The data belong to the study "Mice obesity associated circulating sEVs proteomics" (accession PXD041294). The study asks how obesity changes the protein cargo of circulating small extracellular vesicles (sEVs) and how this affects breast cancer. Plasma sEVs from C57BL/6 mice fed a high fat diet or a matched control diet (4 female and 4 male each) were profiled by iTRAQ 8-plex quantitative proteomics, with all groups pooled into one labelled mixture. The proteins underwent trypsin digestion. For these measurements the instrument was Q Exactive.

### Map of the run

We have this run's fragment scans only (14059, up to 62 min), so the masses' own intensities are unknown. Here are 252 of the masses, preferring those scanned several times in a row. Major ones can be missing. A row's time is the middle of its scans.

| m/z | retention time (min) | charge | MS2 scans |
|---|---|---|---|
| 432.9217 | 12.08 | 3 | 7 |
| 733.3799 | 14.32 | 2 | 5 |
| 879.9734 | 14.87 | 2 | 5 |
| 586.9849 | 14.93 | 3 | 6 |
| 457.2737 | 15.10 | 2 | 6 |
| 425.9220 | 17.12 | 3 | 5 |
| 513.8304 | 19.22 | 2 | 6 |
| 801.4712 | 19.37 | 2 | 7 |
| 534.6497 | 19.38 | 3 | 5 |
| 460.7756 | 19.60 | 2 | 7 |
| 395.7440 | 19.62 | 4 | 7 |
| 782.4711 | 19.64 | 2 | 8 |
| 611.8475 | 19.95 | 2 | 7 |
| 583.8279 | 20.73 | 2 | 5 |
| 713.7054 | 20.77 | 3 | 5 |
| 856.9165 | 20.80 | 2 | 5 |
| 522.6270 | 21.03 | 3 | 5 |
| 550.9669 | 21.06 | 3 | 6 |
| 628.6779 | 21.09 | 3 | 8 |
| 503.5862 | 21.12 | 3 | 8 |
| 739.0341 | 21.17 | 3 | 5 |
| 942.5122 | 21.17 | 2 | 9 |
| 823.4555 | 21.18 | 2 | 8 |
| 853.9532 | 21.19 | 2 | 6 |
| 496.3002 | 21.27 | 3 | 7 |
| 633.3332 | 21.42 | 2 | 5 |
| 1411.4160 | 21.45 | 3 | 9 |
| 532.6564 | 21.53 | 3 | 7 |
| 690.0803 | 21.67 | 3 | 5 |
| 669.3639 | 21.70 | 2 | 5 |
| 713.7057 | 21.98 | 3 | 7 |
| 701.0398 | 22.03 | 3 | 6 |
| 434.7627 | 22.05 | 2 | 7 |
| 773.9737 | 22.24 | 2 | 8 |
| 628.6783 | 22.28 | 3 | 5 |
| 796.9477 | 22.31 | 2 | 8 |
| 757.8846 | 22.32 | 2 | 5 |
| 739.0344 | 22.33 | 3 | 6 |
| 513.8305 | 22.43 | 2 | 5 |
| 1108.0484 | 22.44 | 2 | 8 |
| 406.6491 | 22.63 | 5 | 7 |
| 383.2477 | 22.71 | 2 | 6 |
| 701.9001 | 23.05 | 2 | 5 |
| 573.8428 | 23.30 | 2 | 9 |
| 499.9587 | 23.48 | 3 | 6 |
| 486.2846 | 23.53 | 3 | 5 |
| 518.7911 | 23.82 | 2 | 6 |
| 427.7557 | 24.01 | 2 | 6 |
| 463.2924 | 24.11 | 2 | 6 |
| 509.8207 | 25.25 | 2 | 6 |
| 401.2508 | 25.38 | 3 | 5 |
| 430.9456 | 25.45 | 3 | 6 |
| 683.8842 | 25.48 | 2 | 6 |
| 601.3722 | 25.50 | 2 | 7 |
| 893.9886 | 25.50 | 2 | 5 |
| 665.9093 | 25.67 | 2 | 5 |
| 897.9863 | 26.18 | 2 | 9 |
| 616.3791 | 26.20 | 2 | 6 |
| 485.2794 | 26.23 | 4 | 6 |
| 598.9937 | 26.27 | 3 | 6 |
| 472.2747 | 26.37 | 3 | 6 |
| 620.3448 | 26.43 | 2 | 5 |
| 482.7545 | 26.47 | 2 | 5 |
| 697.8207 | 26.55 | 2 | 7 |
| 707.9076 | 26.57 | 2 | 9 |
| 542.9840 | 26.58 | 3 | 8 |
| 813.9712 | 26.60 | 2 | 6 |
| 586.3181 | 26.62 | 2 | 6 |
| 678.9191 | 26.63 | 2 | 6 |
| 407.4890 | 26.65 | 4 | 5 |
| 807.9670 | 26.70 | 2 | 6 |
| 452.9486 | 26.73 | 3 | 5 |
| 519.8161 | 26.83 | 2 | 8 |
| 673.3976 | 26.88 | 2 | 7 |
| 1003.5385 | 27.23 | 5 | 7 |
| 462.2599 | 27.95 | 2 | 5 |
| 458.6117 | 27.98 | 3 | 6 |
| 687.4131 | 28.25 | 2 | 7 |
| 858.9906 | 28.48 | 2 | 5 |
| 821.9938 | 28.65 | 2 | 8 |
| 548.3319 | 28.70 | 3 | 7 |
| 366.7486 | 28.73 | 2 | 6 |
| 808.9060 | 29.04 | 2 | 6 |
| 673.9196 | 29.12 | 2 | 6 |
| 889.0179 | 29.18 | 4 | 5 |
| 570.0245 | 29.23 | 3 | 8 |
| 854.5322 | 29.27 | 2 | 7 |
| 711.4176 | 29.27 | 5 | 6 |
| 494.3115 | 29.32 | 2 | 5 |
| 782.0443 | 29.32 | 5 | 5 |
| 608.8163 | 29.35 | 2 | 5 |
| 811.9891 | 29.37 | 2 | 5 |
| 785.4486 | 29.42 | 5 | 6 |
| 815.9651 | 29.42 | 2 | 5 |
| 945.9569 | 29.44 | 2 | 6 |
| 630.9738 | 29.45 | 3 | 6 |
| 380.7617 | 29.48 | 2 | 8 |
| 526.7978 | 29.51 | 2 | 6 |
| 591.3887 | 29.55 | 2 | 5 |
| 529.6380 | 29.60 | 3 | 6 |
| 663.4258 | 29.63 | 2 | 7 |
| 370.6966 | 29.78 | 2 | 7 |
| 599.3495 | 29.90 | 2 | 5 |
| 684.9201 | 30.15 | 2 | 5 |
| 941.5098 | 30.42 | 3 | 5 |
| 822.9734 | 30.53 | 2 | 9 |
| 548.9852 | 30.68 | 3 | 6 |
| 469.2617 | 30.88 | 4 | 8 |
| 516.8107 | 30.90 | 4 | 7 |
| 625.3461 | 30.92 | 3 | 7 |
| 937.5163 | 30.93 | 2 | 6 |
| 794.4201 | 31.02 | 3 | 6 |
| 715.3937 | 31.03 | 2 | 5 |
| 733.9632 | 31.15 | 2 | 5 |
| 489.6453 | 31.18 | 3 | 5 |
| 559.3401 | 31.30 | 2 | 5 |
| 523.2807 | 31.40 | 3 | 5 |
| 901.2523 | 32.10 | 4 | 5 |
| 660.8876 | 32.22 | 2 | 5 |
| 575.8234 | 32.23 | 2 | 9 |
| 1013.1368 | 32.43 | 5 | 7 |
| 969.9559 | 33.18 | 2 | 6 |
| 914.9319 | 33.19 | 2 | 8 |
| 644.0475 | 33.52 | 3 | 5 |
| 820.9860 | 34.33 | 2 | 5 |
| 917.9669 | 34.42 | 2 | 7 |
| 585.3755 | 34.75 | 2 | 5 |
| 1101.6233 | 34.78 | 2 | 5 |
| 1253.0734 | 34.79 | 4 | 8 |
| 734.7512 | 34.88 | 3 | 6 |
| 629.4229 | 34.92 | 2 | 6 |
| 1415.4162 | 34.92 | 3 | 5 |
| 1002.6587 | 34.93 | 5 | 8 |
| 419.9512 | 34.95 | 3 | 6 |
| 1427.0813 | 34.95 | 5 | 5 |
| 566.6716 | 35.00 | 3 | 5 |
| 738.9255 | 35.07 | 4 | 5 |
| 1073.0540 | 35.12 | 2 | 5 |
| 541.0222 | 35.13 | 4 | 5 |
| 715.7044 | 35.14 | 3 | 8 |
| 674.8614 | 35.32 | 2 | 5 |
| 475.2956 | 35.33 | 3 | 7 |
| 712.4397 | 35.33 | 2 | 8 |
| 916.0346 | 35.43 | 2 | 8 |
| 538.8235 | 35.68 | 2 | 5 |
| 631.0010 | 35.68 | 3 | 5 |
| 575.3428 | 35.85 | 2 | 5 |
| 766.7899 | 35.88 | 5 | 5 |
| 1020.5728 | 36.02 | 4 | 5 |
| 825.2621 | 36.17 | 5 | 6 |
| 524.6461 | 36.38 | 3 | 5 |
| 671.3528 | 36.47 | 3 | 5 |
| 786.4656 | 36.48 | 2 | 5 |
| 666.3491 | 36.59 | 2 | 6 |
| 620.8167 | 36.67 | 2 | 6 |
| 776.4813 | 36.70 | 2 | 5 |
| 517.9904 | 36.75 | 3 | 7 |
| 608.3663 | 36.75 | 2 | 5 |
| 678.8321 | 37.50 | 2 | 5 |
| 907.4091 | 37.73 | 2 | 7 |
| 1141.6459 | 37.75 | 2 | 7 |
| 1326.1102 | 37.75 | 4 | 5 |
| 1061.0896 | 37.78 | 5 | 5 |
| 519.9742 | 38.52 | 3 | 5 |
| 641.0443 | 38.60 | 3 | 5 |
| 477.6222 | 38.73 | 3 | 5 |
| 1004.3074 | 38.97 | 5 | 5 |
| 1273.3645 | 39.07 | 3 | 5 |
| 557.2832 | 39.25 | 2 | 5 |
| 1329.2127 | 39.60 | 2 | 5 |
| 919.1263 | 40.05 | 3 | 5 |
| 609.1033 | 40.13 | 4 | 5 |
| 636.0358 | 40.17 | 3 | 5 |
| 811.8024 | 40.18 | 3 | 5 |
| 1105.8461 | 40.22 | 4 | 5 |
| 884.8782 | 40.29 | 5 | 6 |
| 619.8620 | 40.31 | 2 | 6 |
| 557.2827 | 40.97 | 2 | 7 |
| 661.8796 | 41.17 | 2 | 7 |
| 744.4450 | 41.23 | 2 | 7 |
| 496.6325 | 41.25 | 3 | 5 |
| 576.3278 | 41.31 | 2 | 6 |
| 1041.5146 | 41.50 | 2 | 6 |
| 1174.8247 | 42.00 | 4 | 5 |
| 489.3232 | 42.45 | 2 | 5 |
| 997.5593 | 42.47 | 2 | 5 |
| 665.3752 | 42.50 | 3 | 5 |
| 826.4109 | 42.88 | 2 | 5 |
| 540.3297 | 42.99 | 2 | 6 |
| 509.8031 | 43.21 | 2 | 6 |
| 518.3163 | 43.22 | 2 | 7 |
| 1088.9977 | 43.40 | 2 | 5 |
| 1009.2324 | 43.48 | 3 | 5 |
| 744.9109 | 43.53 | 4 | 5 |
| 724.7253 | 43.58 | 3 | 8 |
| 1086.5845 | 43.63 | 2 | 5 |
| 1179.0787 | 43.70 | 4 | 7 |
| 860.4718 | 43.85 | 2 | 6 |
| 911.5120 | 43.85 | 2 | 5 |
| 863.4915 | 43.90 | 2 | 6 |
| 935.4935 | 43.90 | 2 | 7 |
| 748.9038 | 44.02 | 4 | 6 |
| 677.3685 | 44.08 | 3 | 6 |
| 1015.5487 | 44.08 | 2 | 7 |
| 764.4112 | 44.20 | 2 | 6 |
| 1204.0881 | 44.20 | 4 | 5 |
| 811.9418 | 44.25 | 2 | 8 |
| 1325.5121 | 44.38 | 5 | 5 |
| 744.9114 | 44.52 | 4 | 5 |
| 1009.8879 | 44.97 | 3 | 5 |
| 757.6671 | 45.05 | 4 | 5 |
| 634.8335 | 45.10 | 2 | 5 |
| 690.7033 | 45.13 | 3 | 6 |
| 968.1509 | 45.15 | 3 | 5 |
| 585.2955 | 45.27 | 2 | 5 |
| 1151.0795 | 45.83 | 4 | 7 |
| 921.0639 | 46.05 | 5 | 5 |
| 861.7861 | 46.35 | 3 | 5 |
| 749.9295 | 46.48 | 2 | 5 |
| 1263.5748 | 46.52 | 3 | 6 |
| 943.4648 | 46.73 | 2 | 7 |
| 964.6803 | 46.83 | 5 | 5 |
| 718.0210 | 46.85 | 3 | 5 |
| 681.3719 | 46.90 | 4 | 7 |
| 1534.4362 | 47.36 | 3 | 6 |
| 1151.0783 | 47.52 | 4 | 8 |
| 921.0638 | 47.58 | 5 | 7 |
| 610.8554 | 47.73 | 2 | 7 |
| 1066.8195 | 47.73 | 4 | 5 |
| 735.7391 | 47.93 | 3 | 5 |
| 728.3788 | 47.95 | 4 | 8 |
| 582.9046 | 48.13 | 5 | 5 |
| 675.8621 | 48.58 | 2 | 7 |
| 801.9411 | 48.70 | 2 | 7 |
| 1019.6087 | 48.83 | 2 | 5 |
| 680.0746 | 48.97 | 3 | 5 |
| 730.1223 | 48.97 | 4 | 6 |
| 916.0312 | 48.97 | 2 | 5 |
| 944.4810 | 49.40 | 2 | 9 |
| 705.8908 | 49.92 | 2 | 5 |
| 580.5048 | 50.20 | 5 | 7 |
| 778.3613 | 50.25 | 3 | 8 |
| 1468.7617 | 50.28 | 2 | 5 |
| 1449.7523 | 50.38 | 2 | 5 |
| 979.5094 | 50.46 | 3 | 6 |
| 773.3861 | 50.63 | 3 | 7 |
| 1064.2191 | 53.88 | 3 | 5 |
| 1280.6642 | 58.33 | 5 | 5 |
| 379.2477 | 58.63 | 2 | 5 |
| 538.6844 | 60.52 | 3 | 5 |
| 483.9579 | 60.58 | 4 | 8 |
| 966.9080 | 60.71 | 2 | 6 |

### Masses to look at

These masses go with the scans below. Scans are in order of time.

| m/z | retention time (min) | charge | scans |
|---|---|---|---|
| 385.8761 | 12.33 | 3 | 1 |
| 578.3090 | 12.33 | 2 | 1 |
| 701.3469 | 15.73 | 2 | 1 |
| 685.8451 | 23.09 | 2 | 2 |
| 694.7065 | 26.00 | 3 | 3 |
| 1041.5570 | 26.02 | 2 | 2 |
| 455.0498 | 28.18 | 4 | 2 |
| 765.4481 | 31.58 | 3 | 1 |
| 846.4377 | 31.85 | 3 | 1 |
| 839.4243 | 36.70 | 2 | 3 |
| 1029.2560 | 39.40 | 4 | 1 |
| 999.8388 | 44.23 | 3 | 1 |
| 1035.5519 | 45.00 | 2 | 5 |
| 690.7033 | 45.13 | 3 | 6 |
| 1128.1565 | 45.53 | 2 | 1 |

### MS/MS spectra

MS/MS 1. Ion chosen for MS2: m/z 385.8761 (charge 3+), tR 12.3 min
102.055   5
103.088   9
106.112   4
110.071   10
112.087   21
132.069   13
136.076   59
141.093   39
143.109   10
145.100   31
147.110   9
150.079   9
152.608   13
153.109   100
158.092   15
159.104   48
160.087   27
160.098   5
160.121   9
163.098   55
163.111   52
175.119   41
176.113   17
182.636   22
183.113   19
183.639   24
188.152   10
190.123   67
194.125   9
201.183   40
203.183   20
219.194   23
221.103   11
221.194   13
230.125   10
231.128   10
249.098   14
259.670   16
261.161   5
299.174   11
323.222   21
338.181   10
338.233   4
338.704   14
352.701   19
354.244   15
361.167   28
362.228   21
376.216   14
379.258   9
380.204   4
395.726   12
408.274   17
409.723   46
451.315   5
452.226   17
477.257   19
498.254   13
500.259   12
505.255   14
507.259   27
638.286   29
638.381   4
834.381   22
Ion assignments: 136.076 [imm. Y], 409.723 [b5++], 175.119 [y1+], 638.286 [y5+], 112.087 [imm. R-NH3], 362.228 [b1+], 352.701 [b4++], 452.226 [y3+], 259.670 [b2++], 158.092 [y1-NH3+], 338.181 [y2+], 102.055 [imm. E], 380.204 [prec-NH3+++]
Peptide: (itraq8)-GRGENYR
ID confidence: high

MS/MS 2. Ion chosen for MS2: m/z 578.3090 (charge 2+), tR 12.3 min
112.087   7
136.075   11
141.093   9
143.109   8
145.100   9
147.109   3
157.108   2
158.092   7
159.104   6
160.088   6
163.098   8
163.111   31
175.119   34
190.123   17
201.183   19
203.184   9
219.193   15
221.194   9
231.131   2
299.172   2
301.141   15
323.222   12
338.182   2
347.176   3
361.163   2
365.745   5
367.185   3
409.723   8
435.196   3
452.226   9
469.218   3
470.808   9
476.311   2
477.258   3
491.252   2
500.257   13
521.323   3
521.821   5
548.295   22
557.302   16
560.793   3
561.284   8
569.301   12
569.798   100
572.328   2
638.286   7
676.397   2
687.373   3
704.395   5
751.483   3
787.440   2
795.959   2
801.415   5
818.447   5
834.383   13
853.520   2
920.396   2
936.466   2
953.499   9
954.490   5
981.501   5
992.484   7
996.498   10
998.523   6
Same neutral mass as scan 1, in a different charge state and at about the same time. Recurring here: scan 1's b5++, y1+, y2+, y3+ and y5+.
Ion assignments: 569.798 [prec-NH3++], 175.119 [y1+], 569.301 [prec-H2O++], 136.075 [imm. Y], 452.226 [y3+], 409.723 [b5++], 638.286 [y5+], 112.087 [imm. R-NH3], 158.092 [y1-NH3+], 704.395 [b4+], 818.447 [b5+], 981.501 [b6+], 801.415 [b5-NH3+], 687.373 [b4-NH3+], 435.196 [y3-NH3+], 491.252 [b6++], 338.182 [y2+], 157.108 [y1-H2O+], 676.397 [a4+]
Peptide: (itraq8)-GRGENYR
ID confidence: high

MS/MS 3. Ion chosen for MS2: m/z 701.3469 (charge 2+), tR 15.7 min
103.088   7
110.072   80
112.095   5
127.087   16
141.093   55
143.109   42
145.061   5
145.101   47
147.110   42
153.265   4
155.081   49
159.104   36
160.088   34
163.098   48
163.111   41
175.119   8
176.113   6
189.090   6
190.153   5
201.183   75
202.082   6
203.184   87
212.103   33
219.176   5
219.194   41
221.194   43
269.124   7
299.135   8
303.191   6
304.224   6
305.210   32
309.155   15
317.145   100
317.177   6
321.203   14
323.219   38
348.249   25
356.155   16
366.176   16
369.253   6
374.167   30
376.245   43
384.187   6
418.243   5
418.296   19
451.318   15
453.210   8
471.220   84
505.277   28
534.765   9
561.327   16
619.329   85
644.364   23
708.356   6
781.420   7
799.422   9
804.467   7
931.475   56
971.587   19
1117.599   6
Ion assignments: 317.145 [y4+], 619.329 [b3+], 471.220 [y6+], 931.475 [b6+], 376.245 [b1+], 212.103 [int. GPG], 305.210 [tag ion], 374.167 [y5+], 348.249 [a1+], 356.155 [y5-H2O+], 366.176 [int. NPGP], 309.155 [int. PGPG], 799.422 [b5-H2O+], 299.135 [y4-H2O+], 453.210 [y6-H2O+], 269.124 [int. NPG], 202.082 [y3-H2O+], 145.061 [y2-H2O+]
Peptide: (itraq8)-AENPTNPGPGGS
ID confidence: moderate

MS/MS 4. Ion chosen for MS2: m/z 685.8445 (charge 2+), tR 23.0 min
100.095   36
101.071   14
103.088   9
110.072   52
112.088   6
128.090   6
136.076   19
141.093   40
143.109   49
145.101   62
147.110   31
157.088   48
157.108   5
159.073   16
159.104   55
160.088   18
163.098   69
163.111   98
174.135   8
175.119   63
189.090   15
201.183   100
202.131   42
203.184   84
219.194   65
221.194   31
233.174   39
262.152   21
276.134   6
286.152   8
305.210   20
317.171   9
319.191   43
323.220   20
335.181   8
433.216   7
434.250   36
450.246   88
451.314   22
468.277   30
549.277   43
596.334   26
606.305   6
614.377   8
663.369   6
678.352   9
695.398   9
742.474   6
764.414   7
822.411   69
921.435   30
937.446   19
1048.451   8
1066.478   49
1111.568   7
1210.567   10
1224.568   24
Ion assignments: 450.246 [y3+], 822.411 [y7+], 175.119 [y1+], 549.277 [b2+], 434.250 [b1+], 921.435 [b6+], 305.210 [tag ion], 937.446 [y8+], 101.071 [imm. Q], 678.352 [y5+], 286.152 [y2-NH3+], 433.216 [y3-NH3+], 606.305 [b3+], 112.088 [imm. R-NH3], 157.108 [y1-H2O+]
Peptide: (itraq8)-EDGSLDFQR
ID confidence: very high

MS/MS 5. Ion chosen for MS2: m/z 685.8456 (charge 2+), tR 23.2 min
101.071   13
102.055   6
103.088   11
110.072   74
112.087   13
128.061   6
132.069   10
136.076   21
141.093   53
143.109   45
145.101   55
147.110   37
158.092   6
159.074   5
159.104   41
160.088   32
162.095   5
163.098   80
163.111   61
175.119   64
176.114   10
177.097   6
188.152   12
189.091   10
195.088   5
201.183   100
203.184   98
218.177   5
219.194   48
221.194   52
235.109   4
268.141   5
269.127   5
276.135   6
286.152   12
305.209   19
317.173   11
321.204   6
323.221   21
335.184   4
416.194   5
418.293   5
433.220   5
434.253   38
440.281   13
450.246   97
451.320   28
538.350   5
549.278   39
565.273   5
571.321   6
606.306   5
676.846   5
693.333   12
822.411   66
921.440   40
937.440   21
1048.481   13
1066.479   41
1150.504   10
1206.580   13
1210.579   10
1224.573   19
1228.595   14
Same precursor as scan 4 and at about the same time. The peaks in common include scan 4's b1+, b2+, b3+, b6+, y1+, y3+, y7+ and y8+.
Ion assignments: 450.246 [y3+], 822.411 [y7+], 175.119 [y1+], 921.440 [b6+], 549.278 [b2+], 434.253 [b1+], 937.440 [y8+], 101.071 [imm. Q], 112.087 [imm. R-NH3], 693.333 [b4+], 286.152 [y2-NH3+], 102.055 [imm. E], 158.092 [y1-NH3+], 606.306 [b3+], 676.846 [prec-H2O++], 565.273 [y4+], 433.220 [y3-NH3+]
Peptide: (itraq8)-EDGSLDFQR
ID confidence: very high

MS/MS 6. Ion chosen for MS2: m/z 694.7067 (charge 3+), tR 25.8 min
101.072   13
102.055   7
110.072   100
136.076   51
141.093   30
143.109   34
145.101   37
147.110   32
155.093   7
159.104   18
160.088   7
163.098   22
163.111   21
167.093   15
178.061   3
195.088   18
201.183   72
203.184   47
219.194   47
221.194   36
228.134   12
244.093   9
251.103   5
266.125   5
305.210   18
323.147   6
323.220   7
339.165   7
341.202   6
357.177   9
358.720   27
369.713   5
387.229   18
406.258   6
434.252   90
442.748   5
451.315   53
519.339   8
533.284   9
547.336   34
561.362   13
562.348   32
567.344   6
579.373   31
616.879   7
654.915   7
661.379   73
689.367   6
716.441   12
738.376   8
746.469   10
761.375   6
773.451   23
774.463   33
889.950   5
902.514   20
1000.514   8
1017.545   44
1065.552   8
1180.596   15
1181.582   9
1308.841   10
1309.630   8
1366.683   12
Ion assignments: 110.072 [imm. H], 434.252 [b1+], 661.379 [b3+], 451.315 [y1+], 136.076 [imm. Y], 1017.545 [b6+], 547.336 [b2+], 774.463 [b4+], 562.348 [y2-NH3+], 579.373 [y2+], 358.720 [y3++], 773.451 [y4+], 902.514 [b5+], 195.088 [int. GH], 305.210 [tag ion], 387.229 [y4++], 167.093 [int. GH-CO], 1180.596 [b7+], 101.072 [imm. Q], 561.362 [y2-H2O+], 228.134 [int. IN], 1366.683 [b9+], 746.469 [a4+], 533.284 [y6++], 357.177 [int. LQD], 244.093 [int. QD], 519.339 [a2+], 1000.514 [b6-NH3+], 1065.552 [y6+], 102.055 [imm. E], 406.258 [a1+], 323.147 [int. GHQ], 442.748 [y5-H2O++], 266.125 [int. HQ]
Peptide: (itraq8)-EINLQDYEGHQK(itraq8)
ID confidence: very high

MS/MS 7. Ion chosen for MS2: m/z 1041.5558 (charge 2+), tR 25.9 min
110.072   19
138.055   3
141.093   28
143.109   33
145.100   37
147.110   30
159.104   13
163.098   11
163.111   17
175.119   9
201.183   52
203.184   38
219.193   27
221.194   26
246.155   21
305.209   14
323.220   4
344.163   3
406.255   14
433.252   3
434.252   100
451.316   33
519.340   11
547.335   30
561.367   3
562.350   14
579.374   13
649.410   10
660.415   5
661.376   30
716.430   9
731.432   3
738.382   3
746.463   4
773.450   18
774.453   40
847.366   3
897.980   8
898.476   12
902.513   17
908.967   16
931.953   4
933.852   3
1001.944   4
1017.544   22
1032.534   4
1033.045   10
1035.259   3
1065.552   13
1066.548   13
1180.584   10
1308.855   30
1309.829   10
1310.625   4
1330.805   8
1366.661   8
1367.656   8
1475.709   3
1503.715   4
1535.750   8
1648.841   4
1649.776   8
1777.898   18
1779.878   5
Same neutral mass as scan 6, at another charge and at about the same time. Shared peaks include scan 6's b4+, b5+, b6+, b9+, y1+, y2+, y4+ and y6+.
Ion assignments: 434.252 [b1+], 774.453 [b4+], 451.316 [y1+], 661.376 [b3+], 547.335 [b2+], 1017.544 [b6+], 110.072 [imm. H], 773.450 [y4+], 902.513 [b5+], 562.350 [y2-NH3+], 305.209 [tag ion], 406.255 [a1+], 579.374 [y2+], 1066.548 [y6+ 13C], 1065.552 [y6+], 519.340 [a2+], 1180.584 [y7+], 1033.045 [prec-NH3++], 716.430 [y3+], 1367.656 [b9+ 13C], 1535.750 [y10+], 1366.661 [b9+], 1503.715 [b10+], 1648.841 [y11+], 746.463 [a4+], 1032.534 [prec-H2O++]
Peptide: (itraq8)-EINLQDYEGHQK(itraq8)
ID confidence: very high

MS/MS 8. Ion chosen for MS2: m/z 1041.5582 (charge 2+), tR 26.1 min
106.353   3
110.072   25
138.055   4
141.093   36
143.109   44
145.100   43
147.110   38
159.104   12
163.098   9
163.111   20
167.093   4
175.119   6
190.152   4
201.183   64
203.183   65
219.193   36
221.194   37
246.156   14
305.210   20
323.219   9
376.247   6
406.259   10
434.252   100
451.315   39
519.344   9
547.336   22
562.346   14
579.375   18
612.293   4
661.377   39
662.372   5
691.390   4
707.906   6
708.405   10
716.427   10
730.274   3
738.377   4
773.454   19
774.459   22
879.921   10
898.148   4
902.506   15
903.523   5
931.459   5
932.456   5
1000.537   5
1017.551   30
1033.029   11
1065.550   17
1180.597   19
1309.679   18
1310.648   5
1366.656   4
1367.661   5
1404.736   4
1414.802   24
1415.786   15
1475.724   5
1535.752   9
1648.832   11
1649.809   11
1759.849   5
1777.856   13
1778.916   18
Same neutral mass as scan 6, in a different charge state and at about the same time. Recurring here: that scan's b4+, b6+, b7+, b9+, y1+, y2+, y4+ and y6+.
Ion assignments: 434.252 [b1+], 661.377 [b3+], 451.315 [y1+], 1017.551 [b6+], 110.072 [imm. H], 547.336 [b2+], 774.459 [b4+], 305.210 [tag ion], 1180.597 [b7+], 773.454 [y4+], 579.375 [y2+], 1309.679 [b8+], 1065.550 [y6+], 902.506 [y5+], 562.346 [y2-NH3+], 1648.832 [y11+], 1033.029 [prec-NH3++], 716.427 [y3+], 406.259 [a1+], 519.344 [a2+], 1535.752 [y10+], 1000.537 [b6-NH3+], 1367.661 [b9+ 13C], 1366.656 [b9+]
Peptide: (itraq8)-EINLQDYEGHQK(itraq8)
ID confidence: very high

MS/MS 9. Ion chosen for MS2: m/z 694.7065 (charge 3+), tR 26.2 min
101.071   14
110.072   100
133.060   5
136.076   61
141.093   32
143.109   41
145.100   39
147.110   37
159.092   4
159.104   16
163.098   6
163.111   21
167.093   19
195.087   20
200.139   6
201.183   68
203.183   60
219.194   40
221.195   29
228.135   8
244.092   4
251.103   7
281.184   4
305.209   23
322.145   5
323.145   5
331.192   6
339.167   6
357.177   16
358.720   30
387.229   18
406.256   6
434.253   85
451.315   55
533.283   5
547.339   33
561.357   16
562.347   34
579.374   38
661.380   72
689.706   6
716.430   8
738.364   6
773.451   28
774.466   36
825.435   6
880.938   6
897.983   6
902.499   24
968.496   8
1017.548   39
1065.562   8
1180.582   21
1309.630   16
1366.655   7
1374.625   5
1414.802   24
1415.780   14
Same precursor as scan 6 and at about the same time. The peaks in common include that scan's b9+, y1+, y2+, y3++, y4+, y4++, y6+ and y6++.
Ion assignments: 110.072 [imm. H], 434.253 [b1+], 661.380 [b3+], 136.076 [imm. Y], 451.315 [y1+], 1017.548 [b6+], 579.374 [y2+], 774.466 [b4+], 562.347 [y2-NH3+], 547.339 [b2+], 358.720 [y3++], 773.451 [y4+], 902.499 [y5+], 305.209 [tag ion], 1180.582 [y7+], 195.087 [int. GH], 167.093 [int. GH-CO], 387.229 [y4++], 357.177 [int. LQD], 101.071 [imm. Q], 716.430 [y3+], 228.135 [int. IN], 1065.562 [y6+], 1366.655 [b9+], 200.139 [int. IN-CO], 406.256 [a1+], 533.283 [y6++], 323.145 [int. GHQ], 244.092 [int. QD]
Peptide: (itraq8)-EINLQDYEGHQK(itraq8)
ID confidence: very high

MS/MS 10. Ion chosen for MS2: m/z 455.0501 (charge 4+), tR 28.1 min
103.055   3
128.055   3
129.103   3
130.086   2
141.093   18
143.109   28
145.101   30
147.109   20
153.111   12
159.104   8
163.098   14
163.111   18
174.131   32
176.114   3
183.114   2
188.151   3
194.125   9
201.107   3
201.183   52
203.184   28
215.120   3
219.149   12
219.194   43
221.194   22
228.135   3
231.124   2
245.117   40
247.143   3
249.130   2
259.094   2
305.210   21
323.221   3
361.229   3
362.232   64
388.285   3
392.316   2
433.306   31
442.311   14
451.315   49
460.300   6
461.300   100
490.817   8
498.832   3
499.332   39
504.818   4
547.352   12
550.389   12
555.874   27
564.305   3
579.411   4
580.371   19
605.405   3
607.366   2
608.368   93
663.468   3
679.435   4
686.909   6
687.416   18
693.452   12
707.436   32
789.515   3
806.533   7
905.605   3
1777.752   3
Ion assignments: 461.300 [b2+], 608.368 [b3+], 362.232 [b1+], 451.315 [y1+], 499.332 [y3++], 707.436 [b4+], 433.306 [a2+], 555.874 [y4++], 305.210 [tag ion], 580.371 [a3+], 442.311 [y2++], 219.149 [int. VF-CO], 490.817 [y3-NH3++], 605.405 [y5++], 228.135 [int. LN], 247.143 [int. VF]
Peptide: (itraq8)-GVFVLNK(itraq8)K(itraq8)
ID confidence: very high

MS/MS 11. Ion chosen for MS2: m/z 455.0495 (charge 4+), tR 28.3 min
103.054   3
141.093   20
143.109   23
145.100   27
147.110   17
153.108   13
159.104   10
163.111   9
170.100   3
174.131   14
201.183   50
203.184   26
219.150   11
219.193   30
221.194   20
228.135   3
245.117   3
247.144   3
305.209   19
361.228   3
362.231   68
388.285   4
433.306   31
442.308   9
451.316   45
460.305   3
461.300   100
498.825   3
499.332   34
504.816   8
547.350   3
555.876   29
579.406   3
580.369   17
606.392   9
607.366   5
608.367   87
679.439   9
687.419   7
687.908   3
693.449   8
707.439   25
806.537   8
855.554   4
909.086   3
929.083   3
Same precursor as scan 10 and at about the same time. The peaks in common include scan 10's b1+, b2+, b3+, b4+, y1+, y2++, y3++ and y4++.
Ion assignments: 461.300 [b2+], 608.367 [b3+], 362.231 [b1+], 451.316 [y1+], 499.332 [y3++], 433.306 [a2+], 555.876 [y4++], 707.439 [b4+], 305.209 [tag ion], 580.369 [a3+], 219.150 [int. VF-CO], 679.439 [a4+], 606.392 [prec+++], 442.308 [y2++], 547.350 [int. NK(itraq8)], 909.086 [prec++], 247.144 [int. VF], 228.135 [int. LN]
Peptide: (itraq8)-GVFVLNK(itraq8)K(itraq8)
ID confidence: very high

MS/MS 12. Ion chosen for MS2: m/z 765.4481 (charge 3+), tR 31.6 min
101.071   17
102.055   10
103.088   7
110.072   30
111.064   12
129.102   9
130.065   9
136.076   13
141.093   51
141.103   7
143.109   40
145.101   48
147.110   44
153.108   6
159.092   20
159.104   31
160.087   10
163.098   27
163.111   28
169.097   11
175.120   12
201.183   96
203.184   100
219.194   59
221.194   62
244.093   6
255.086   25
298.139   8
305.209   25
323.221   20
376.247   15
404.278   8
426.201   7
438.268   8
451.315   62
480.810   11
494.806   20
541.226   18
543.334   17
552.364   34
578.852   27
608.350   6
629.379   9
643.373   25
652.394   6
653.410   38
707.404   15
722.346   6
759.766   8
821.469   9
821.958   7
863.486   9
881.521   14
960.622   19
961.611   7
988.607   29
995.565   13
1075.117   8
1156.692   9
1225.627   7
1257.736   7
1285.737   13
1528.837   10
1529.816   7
Ion assignments: 451.315 [y1+], 653.410 [y3+], 552.364 [y2+], 988.607 [b6+], 578.852 [b8++], 305.209 [tag ion], 643.373 [b9++], 323.221 [b3++], 494.806 [b6++], 541.226 [int. PAEQD], 101.071 [imm. Q], 543.334 [b7++], 707.404 [b10++], 376.247 [b1+], 881.521 [y5+], 1285.737 [b9+], 102.055 [imm. E], 1528.837 [b11+], 1156.692 [b8+], 821.469 [b12++], 298.139 [int. PAE], 438.268 [b5++], 759.766 [prec-NH3+++], 1257.736 [a9+]
Peptide: (itraq8)-ALRETLPAEQDLTTK(itraq8)
ID confidence: high

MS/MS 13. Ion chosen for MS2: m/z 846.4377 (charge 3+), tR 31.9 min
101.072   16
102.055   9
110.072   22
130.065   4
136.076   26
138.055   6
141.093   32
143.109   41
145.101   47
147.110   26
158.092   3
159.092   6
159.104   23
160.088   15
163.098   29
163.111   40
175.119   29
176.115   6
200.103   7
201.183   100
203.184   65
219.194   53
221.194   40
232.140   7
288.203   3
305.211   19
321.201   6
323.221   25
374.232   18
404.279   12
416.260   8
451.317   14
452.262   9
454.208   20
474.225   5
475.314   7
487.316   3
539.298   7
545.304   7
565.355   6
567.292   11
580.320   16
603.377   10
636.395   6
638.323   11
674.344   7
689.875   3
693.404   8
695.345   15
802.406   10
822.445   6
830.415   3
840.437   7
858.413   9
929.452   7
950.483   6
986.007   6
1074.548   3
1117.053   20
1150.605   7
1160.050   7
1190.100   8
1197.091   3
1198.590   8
Ion assignments: 175.119 [y1+], 136.076 [imm. Y], 454.208 [b1+], 1117.053 [b15-NH3++], 305.211 [tag ion], 101.072 [imm. Q], 695.345 [b4+], 567.292 [b2+], 638.323 [b3+], 802.406 [y6+], 102.055 [imm. E], 858.413 [b5+], 416.260 [y3+], 929.452 [b6+], 545.304 [y4+], 539.298 [a2+], 840.437 [y12++], 674.344 [y5+], 986.007 [y15++], 950.483 [y14++], 830.415 [a5+], 689.875 [y9++], 158.092 [y1-NH3+], 288.203 [y2+]
Peptide: [+304.2054]-C[+45.9877]LAGYATESGK[+304.2054]QEEQIR
ID confidence: high

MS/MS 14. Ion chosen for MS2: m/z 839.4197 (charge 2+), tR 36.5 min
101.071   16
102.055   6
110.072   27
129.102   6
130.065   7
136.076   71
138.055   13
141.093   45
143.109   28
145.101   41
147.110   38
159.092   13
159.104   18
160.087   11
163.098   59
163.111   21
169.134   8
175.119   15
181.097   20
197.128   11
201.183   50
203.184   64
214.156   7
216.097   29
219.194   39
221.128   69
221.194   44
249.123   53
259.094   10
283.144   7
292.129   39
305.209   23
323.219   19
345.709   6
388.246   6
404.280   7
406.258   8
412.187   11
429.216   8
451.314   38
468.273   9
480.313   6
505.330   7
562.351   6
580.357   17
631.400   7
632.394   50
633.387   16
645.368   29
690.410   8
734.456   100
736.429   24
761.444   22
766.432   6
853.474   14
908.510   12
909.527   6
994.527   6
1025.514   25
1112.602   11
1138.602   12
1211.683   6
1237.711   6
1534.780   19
Ion assignments: 136.076 [imm. Y], 221.128 [a2+], 249.123 [b2+], 451.314 [y1+], 1025.514 [y6+], 305.209 [tag ion], 580.357 [y2+], 101.071 [imm. Q], 853.474 [y4+], 159.092 [imm. W], 1138.602 [y7+], 412.187 [b3+], 102.055 [imm. E], 562.351 [y2-H2O+], 766.432 [y3+]
Peptide: TFYQIGDSWEK(itraq8)
ID confidence: very high

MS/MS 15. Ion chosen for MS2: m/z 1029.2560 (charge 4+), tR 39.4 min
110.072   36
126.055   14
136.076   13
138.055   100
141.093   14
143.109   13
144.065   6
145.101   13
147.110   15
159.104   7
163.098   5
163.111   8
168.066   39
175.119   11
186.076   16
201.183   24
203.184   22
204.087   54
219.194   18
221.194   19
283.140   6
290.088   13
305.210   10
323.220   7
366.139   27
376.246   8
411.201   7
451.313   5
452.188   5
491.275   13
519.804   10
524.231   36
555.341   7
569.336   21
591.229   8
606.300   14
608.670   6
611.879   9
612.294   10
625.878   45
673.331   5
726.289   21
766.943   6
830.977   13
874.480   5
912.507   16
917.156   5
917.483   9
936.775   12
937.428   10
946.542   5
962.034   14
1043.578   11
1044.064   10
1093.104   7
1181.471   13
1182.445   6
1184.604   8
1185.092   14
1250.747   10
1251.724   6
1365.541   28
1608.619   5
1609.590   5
Ion assignments: 625.878 [b6++], 524.231 [y4+], 110.072 [imm. H], 1365.541 [y13+], 569.336 [b5++], 726.289 [y6+], 912.507 [b11++], 962.034 [b12++], 606.300 [b3+], 491.275 [b2+], 830.977 [b10++], 136.076 [imm. Y], 1043.578 [b13++], 175.119 [y1+], 1250.747 [b6+], 305.210 [tag ion], 519.804 [b4++], 917.483 [b19+++ 13C], 376.246 [b1+], 591.229 [y11++], 1093.104 [b14++], 766.943 [b9++], 283.140 [int. PGQ], 452.188 [int. HANE], 673.331 [int. PGQQYV], 1608.619 [y15+], 917.156 [b19+++]
Peptide: [+304.2054]-ADDK[+304.2054]VLPGQQYVYVLHANEPSPGEGDSN[+0.9840]C[+45.9877]VTR
ID confidence: high

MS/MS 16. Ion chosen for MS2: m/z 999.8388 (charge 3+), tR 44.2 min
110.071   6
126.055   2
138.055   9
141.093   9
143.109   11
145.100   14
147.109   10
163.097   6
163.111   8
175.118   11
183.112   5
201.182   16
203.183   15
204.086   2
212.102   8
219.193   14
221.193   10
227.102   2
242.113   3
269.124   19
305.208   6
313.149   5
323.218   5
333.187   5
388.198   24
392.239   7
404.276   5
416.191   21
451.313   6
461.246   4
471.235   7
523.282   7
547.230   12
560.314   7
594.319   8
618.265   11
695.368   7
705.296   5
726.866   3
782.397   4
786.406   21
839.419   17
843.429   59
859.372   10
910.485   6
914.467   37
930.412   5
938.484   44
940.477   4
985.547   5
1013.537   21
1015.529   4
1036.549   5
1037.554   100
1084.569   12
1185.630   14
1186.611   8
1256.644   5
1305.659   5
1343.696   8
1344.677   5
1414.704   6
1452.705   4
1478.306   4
Ion assignments: 1037.554 [b8+], 843.429 [y8+], 938.484 [b7+], 914.467 [y9+], 1013.537 [y10+], 416.191 [int. PGGGF], 786.406 [y7+], 269.124 [int. PGGG], 839.419 [b6+], 1185.630 [y12+], 547.230 [int. PGGGFM], 1084.569 [y11+], 175.118 [y1+], 594.319 [b3+], 1343.696 [y14+], 212.102 [int. PGG], 695.368 [b4+], 392.239 [b1+], 560.314 [y5+], 523.282 [b2+], 1414.704 [y15+], 1256.644 [y13+], 333.187 [y3+], 1305.659 [b12+], 782.397 [b5+], 461.246 [y4+], 227.102 [int. PE]
Peptide: (itraq8)-SMATSGVVPGGGFMASATAVAGPEVQTGR
ID confidence: very high

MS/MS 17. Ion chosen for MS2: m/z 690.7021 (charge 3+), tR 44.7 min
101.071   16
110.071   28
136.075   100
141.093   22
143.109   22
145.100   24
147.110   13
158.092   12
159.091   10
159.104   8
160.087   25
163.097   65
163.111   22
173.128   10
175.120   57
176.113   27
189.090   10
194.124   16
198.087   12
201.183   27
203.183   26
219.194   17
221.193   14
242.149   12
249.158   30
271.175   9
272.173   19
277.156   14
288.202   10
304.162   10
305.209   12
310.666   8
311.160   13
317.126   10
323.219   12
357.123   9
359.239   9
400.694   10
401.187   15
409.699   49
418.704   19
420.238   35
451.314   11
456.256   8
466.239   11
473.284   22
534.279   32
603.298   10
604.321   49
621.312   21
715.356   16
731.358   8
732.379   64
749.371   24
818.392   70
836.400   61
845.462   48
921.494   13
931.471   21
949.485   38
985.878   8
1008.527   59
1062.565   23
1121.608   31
Ion assignments: 136.075 [imm. Y], 818.392 [b5-H2O+], 732.379 [y6+], 836.400 [b5+], 1008.527 [y8+], 175.120 [y1+], 604.321 [y5+], 845.462 [y7+], 949.485 [b6+], 420.238 [b1+], 534.279 [b2+], 1121.608 [y9+], 249.158 [int. LY-CO], 749.371 [b4+], 1062.565 [b7+], 473.284 [y4+], 621.312 [b3+], 931.471 [b6-H2O+], 715.356 [y6-NH3+], 101.071 [imm. Q], 277.156 [int. LY], 921.494 [a6+], 305.209 [tag ion], 242.149 [int. LQ], 158.092 [y1-NH3+], 288.202 [y2+], 317.126 [int. MNA], 603.298 [b3-H2O+], 359.239 [y3+], 271.175 [y2-NH3+], 731.358 [b4-H2O+], 456.256 [y4-NH3+]
Peptide: (itraq8)-DNSQSILYLQMNALR
ID confidence: very high

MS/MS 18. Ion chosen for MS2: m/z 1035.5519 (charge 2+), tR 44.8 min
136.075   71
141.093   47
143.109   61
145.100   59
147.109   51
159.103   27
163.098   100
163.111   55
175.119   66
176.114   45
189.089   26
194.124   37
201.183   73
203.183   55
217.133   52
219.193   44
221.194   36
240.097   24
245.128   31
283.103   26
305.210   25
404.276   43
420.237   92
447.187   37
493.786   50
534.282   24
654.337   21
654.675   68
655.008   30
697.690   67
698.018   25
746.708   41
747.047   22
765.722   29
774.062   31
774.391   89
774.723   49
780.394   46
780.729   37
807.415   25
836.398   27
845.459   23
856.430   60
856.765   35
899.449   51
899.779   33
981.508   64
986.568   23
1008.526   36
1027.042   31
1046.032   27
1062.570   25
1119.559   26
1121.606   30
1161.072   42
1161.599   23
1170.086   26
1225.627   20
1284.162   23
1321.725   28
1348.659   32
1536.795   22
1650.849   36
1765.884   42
Same neutral mass as scan 17, in a different charge state and at about the same time. Shared peaks include scan 17's b1+, b2+, b5+, b7+, y1+, y7+, y8+ and y9+.
Ion assignments: 420.237 [b1+], 136.075 [imm. Y], 175.119 [y1+], 1765.884 [b13-NH3+], 1008.526 [y8+], 1650.849 [y14+], 1027.042 [prec-NH3++], 1121.606 [y9+], 1321.725 [y11+], 836.398 [b5+], 305.210 [tag ion], 1062.570 [b7+], 534.282 [b2+], 845.459 [y7+], 1536.795 [y13+], 1225.627 [b8+]
Peptide: (itraq8)-DNSQSILYLQMNALR
ID confidence: very high

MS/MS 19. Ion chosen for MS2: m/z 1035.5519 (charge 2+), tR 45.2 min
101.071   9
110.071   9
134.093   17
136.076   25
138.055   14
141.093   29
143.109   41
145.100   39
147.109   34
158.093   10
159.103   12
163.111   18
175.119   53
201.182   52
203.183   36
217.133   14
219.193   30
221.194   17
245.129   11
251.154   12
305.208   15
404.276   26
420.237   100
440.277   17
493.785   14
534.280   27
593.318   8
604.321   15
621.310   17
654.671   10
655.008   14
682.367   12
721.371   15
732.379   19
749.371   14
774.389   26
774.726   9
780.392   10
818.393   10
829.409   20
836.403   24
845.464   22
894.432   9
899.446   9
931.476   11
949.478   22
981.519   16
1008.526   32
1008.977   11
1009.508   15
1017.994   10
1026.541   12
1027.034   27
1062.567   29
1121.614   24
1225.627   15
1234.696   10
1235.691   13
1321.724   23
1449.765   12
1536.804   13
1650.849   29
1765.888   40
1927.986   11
The same precursor as scan 18 and at about the same time. Shared peaks include that scan's b8+, y1+, y7+, y8+, y9+, y11+, y13+ and y14+.
Ion assignments: 420.237 [b1+], 175.119 [y1+], 1765.888 [b13-NH3+], 1008.526 [y8+], 1650.849 [y14+], 1062.567 [b7+], 1027.034 [prec-NH3++], 534.280 [b2+], 136.076 [imm. Y], 836.403 [b5+], 1121.614 [y9+], 1321.724 [y11+], 845.464 [y7+], 949.478 [b6+], 732.379 [y6+], 621.310 [b3+], 604.321 [y5+], 721.371 [a4+], 1225.627 [b8+], 749.371 [b4+], 1235.691 [y10+ 13C], 1536.804 [y13+], 1026.541 [prec-H2O++], 1449.765 [y12+], 931.476 [b6-H2O+], 1234.696 [y10+], 818.393 [b5-H2O+], 158.093 [y1-NH3+], 101.071 [imm. Q], 593.318 [a3+]
Peptide: (itraq8)-DNSQSILYLQMNALR
ID confidence: very high

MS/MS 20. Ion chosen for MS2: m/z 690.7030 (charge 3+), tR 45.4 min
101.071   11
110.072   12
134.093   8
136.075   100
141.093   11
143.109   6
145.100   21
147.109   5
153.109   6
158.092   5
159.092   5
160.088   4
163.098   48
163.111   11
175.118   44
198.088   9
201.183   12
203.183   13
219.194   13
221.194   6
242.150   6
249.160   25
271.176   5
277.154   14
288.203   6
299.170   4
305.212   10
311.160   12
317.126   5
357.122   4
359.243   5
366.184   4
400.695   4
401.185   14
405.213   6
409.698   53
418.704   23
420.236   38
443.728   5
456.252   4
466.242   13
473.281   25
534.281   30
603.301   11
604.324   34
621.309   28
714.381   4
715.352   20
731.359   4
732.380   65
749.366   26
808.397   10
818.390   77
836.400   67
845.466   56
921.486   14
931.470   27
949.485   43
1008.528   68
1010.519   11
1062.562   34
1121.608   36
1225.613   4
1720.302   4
The same neutral mass as scan 18, in a different charge state. Shared peaks include that scan's b2+, b5+, b7+, b8+, y1+, y7+, y8+ and y9+.
Ion assignments: 136.075 [imm. Y], 818.390 [b5-H2O+], 1008.528 [y8+], 836.400 [b5+], 732.380 [y6+], 845.466 [y7+], 175.118 [y1+], 949.485 [b6+], 420.236 [b1+], 1121.608 [y9+], 1062.562 [b7+], 604.324 [y5+], 534.281 [b2+], 621.309 [b3+], 931.470 [b6-H2O+], 749.366 [b4+], 473.281 [y4+], 249.160 [int. LY-CO], 715.352 [y6-NH3+], 921.486 [a6+], 277.154 [int. LY], 101.071 [imm. Q], 603.301 [b3-H2O+], 305.212 [tag ion], 288.203 [y2+], 405.213 [int. YLQ], 242.150 [int. LQ], 271.176 [y2-NH3+], 317.126 [int. MNA], 359.243 [y3+], 158.092 [y1-NH3+], 299.170 [int. NAL], 1225.613 [b8+], 731.359 [b4-H2O+], 456.252 [y4-NH3+]
Peptide: (itraq8)-DNSQSILYLQMNALR
ID confidence: very high

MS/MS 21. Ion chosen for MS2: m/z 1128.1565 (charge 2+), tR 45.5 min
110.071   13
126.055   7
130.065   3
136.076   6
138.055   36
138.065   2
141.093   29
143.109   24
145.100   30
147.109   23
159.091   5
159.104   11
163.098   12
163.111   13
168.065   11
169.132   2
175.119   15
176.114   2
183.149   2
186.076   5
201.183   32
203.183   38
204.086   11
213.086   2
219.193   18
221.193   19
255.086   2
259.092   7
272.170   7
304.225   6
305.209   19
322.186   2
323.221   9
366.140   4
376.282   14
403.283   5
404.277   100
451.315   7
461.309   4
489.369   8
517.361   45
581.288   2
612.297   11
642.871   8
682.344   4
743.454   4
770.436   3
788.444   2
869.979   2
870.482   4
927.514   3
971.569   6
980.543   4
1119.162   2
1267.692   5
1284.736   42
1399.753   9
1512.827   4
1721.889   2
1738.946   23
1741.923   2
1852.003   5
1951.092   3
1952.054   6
Ion assignments: 404.277 [b1+], 517.361 [b2+], 1284.736 [y9+], 1738.946 [y13+], 305.209 [tag ion], 175.119 [y1+], 376.282 [a1+], 1399.753 [y10+], 642.871 [y9++], 489.369 [a2+], 971.569 [b6+], 1852.003 [y14+], 1267.692 [y9-NH3+], 870.482 [y13++ 13C], 743.454 [b4+], 682.344 [y6+], 1512.827 [y11+], 869.979 [y13++], 1721.889 [y13-NH3+], 322.186 [y2+], 581.288 [y5+], 1119.162 [prec-H2O++]
Peptide: (itraq8)-VIPELN(deam)GK(itraq8)LTGMAFR
ID confidence: very high

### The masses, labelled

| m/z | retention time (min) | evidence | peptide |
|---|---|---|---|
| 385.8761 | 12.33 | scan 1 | (itraq8)-GRGENYR |
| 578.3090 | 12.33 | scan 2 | (itraq8)-GRGENYR |
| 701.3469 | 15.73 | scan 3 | (itraq8)-AENPTNPGPGGS (uncertain) |
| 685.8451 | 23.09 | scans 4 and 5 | (itraq8)-EDGSLDFQR |
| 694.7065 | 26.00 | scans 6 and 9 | (itraq8)-EINLQDYEGHQK(itraq8) |
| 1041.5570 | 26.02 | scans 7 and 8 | (itraq8)-EINLQDYEGHQK(itraq8) |
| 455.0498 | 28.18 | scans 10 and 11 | (itraq8)-GVFVLNK(itraq8)K(itraq8) |
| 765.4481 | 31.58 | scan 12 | (itraq8)-ALRETLPAEQDLTTK(itraq8) |
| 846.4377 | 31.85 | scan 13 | [+304.2054]-C[+45.9877]LAGYATESGK[+304.2054]QEEQIR |
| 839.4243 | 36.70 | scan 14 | TFYQIGDSWEK(itraq8) |
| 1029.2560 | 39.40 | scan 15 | [+304.2054]-ADDK[+304.2054]VLPGQQYVYVLHANEPSPGEGDSN[+0.9840]C[+45.9877]VTR |
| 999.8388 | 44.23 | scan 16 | (itraq8)-SMATSGVVPGGGFMASATAVAGPEVQTGR |
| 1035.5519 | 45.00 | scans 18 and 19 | (itraq8)-DNSQSILYLQMNALR |
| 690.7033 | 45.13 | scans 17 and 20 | (itraq8)-DNSQSILYLQMNALR |
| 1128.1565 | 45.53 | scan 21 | (itraq8)-VIPELN(deam)GK(itraq8)LTGMAFR |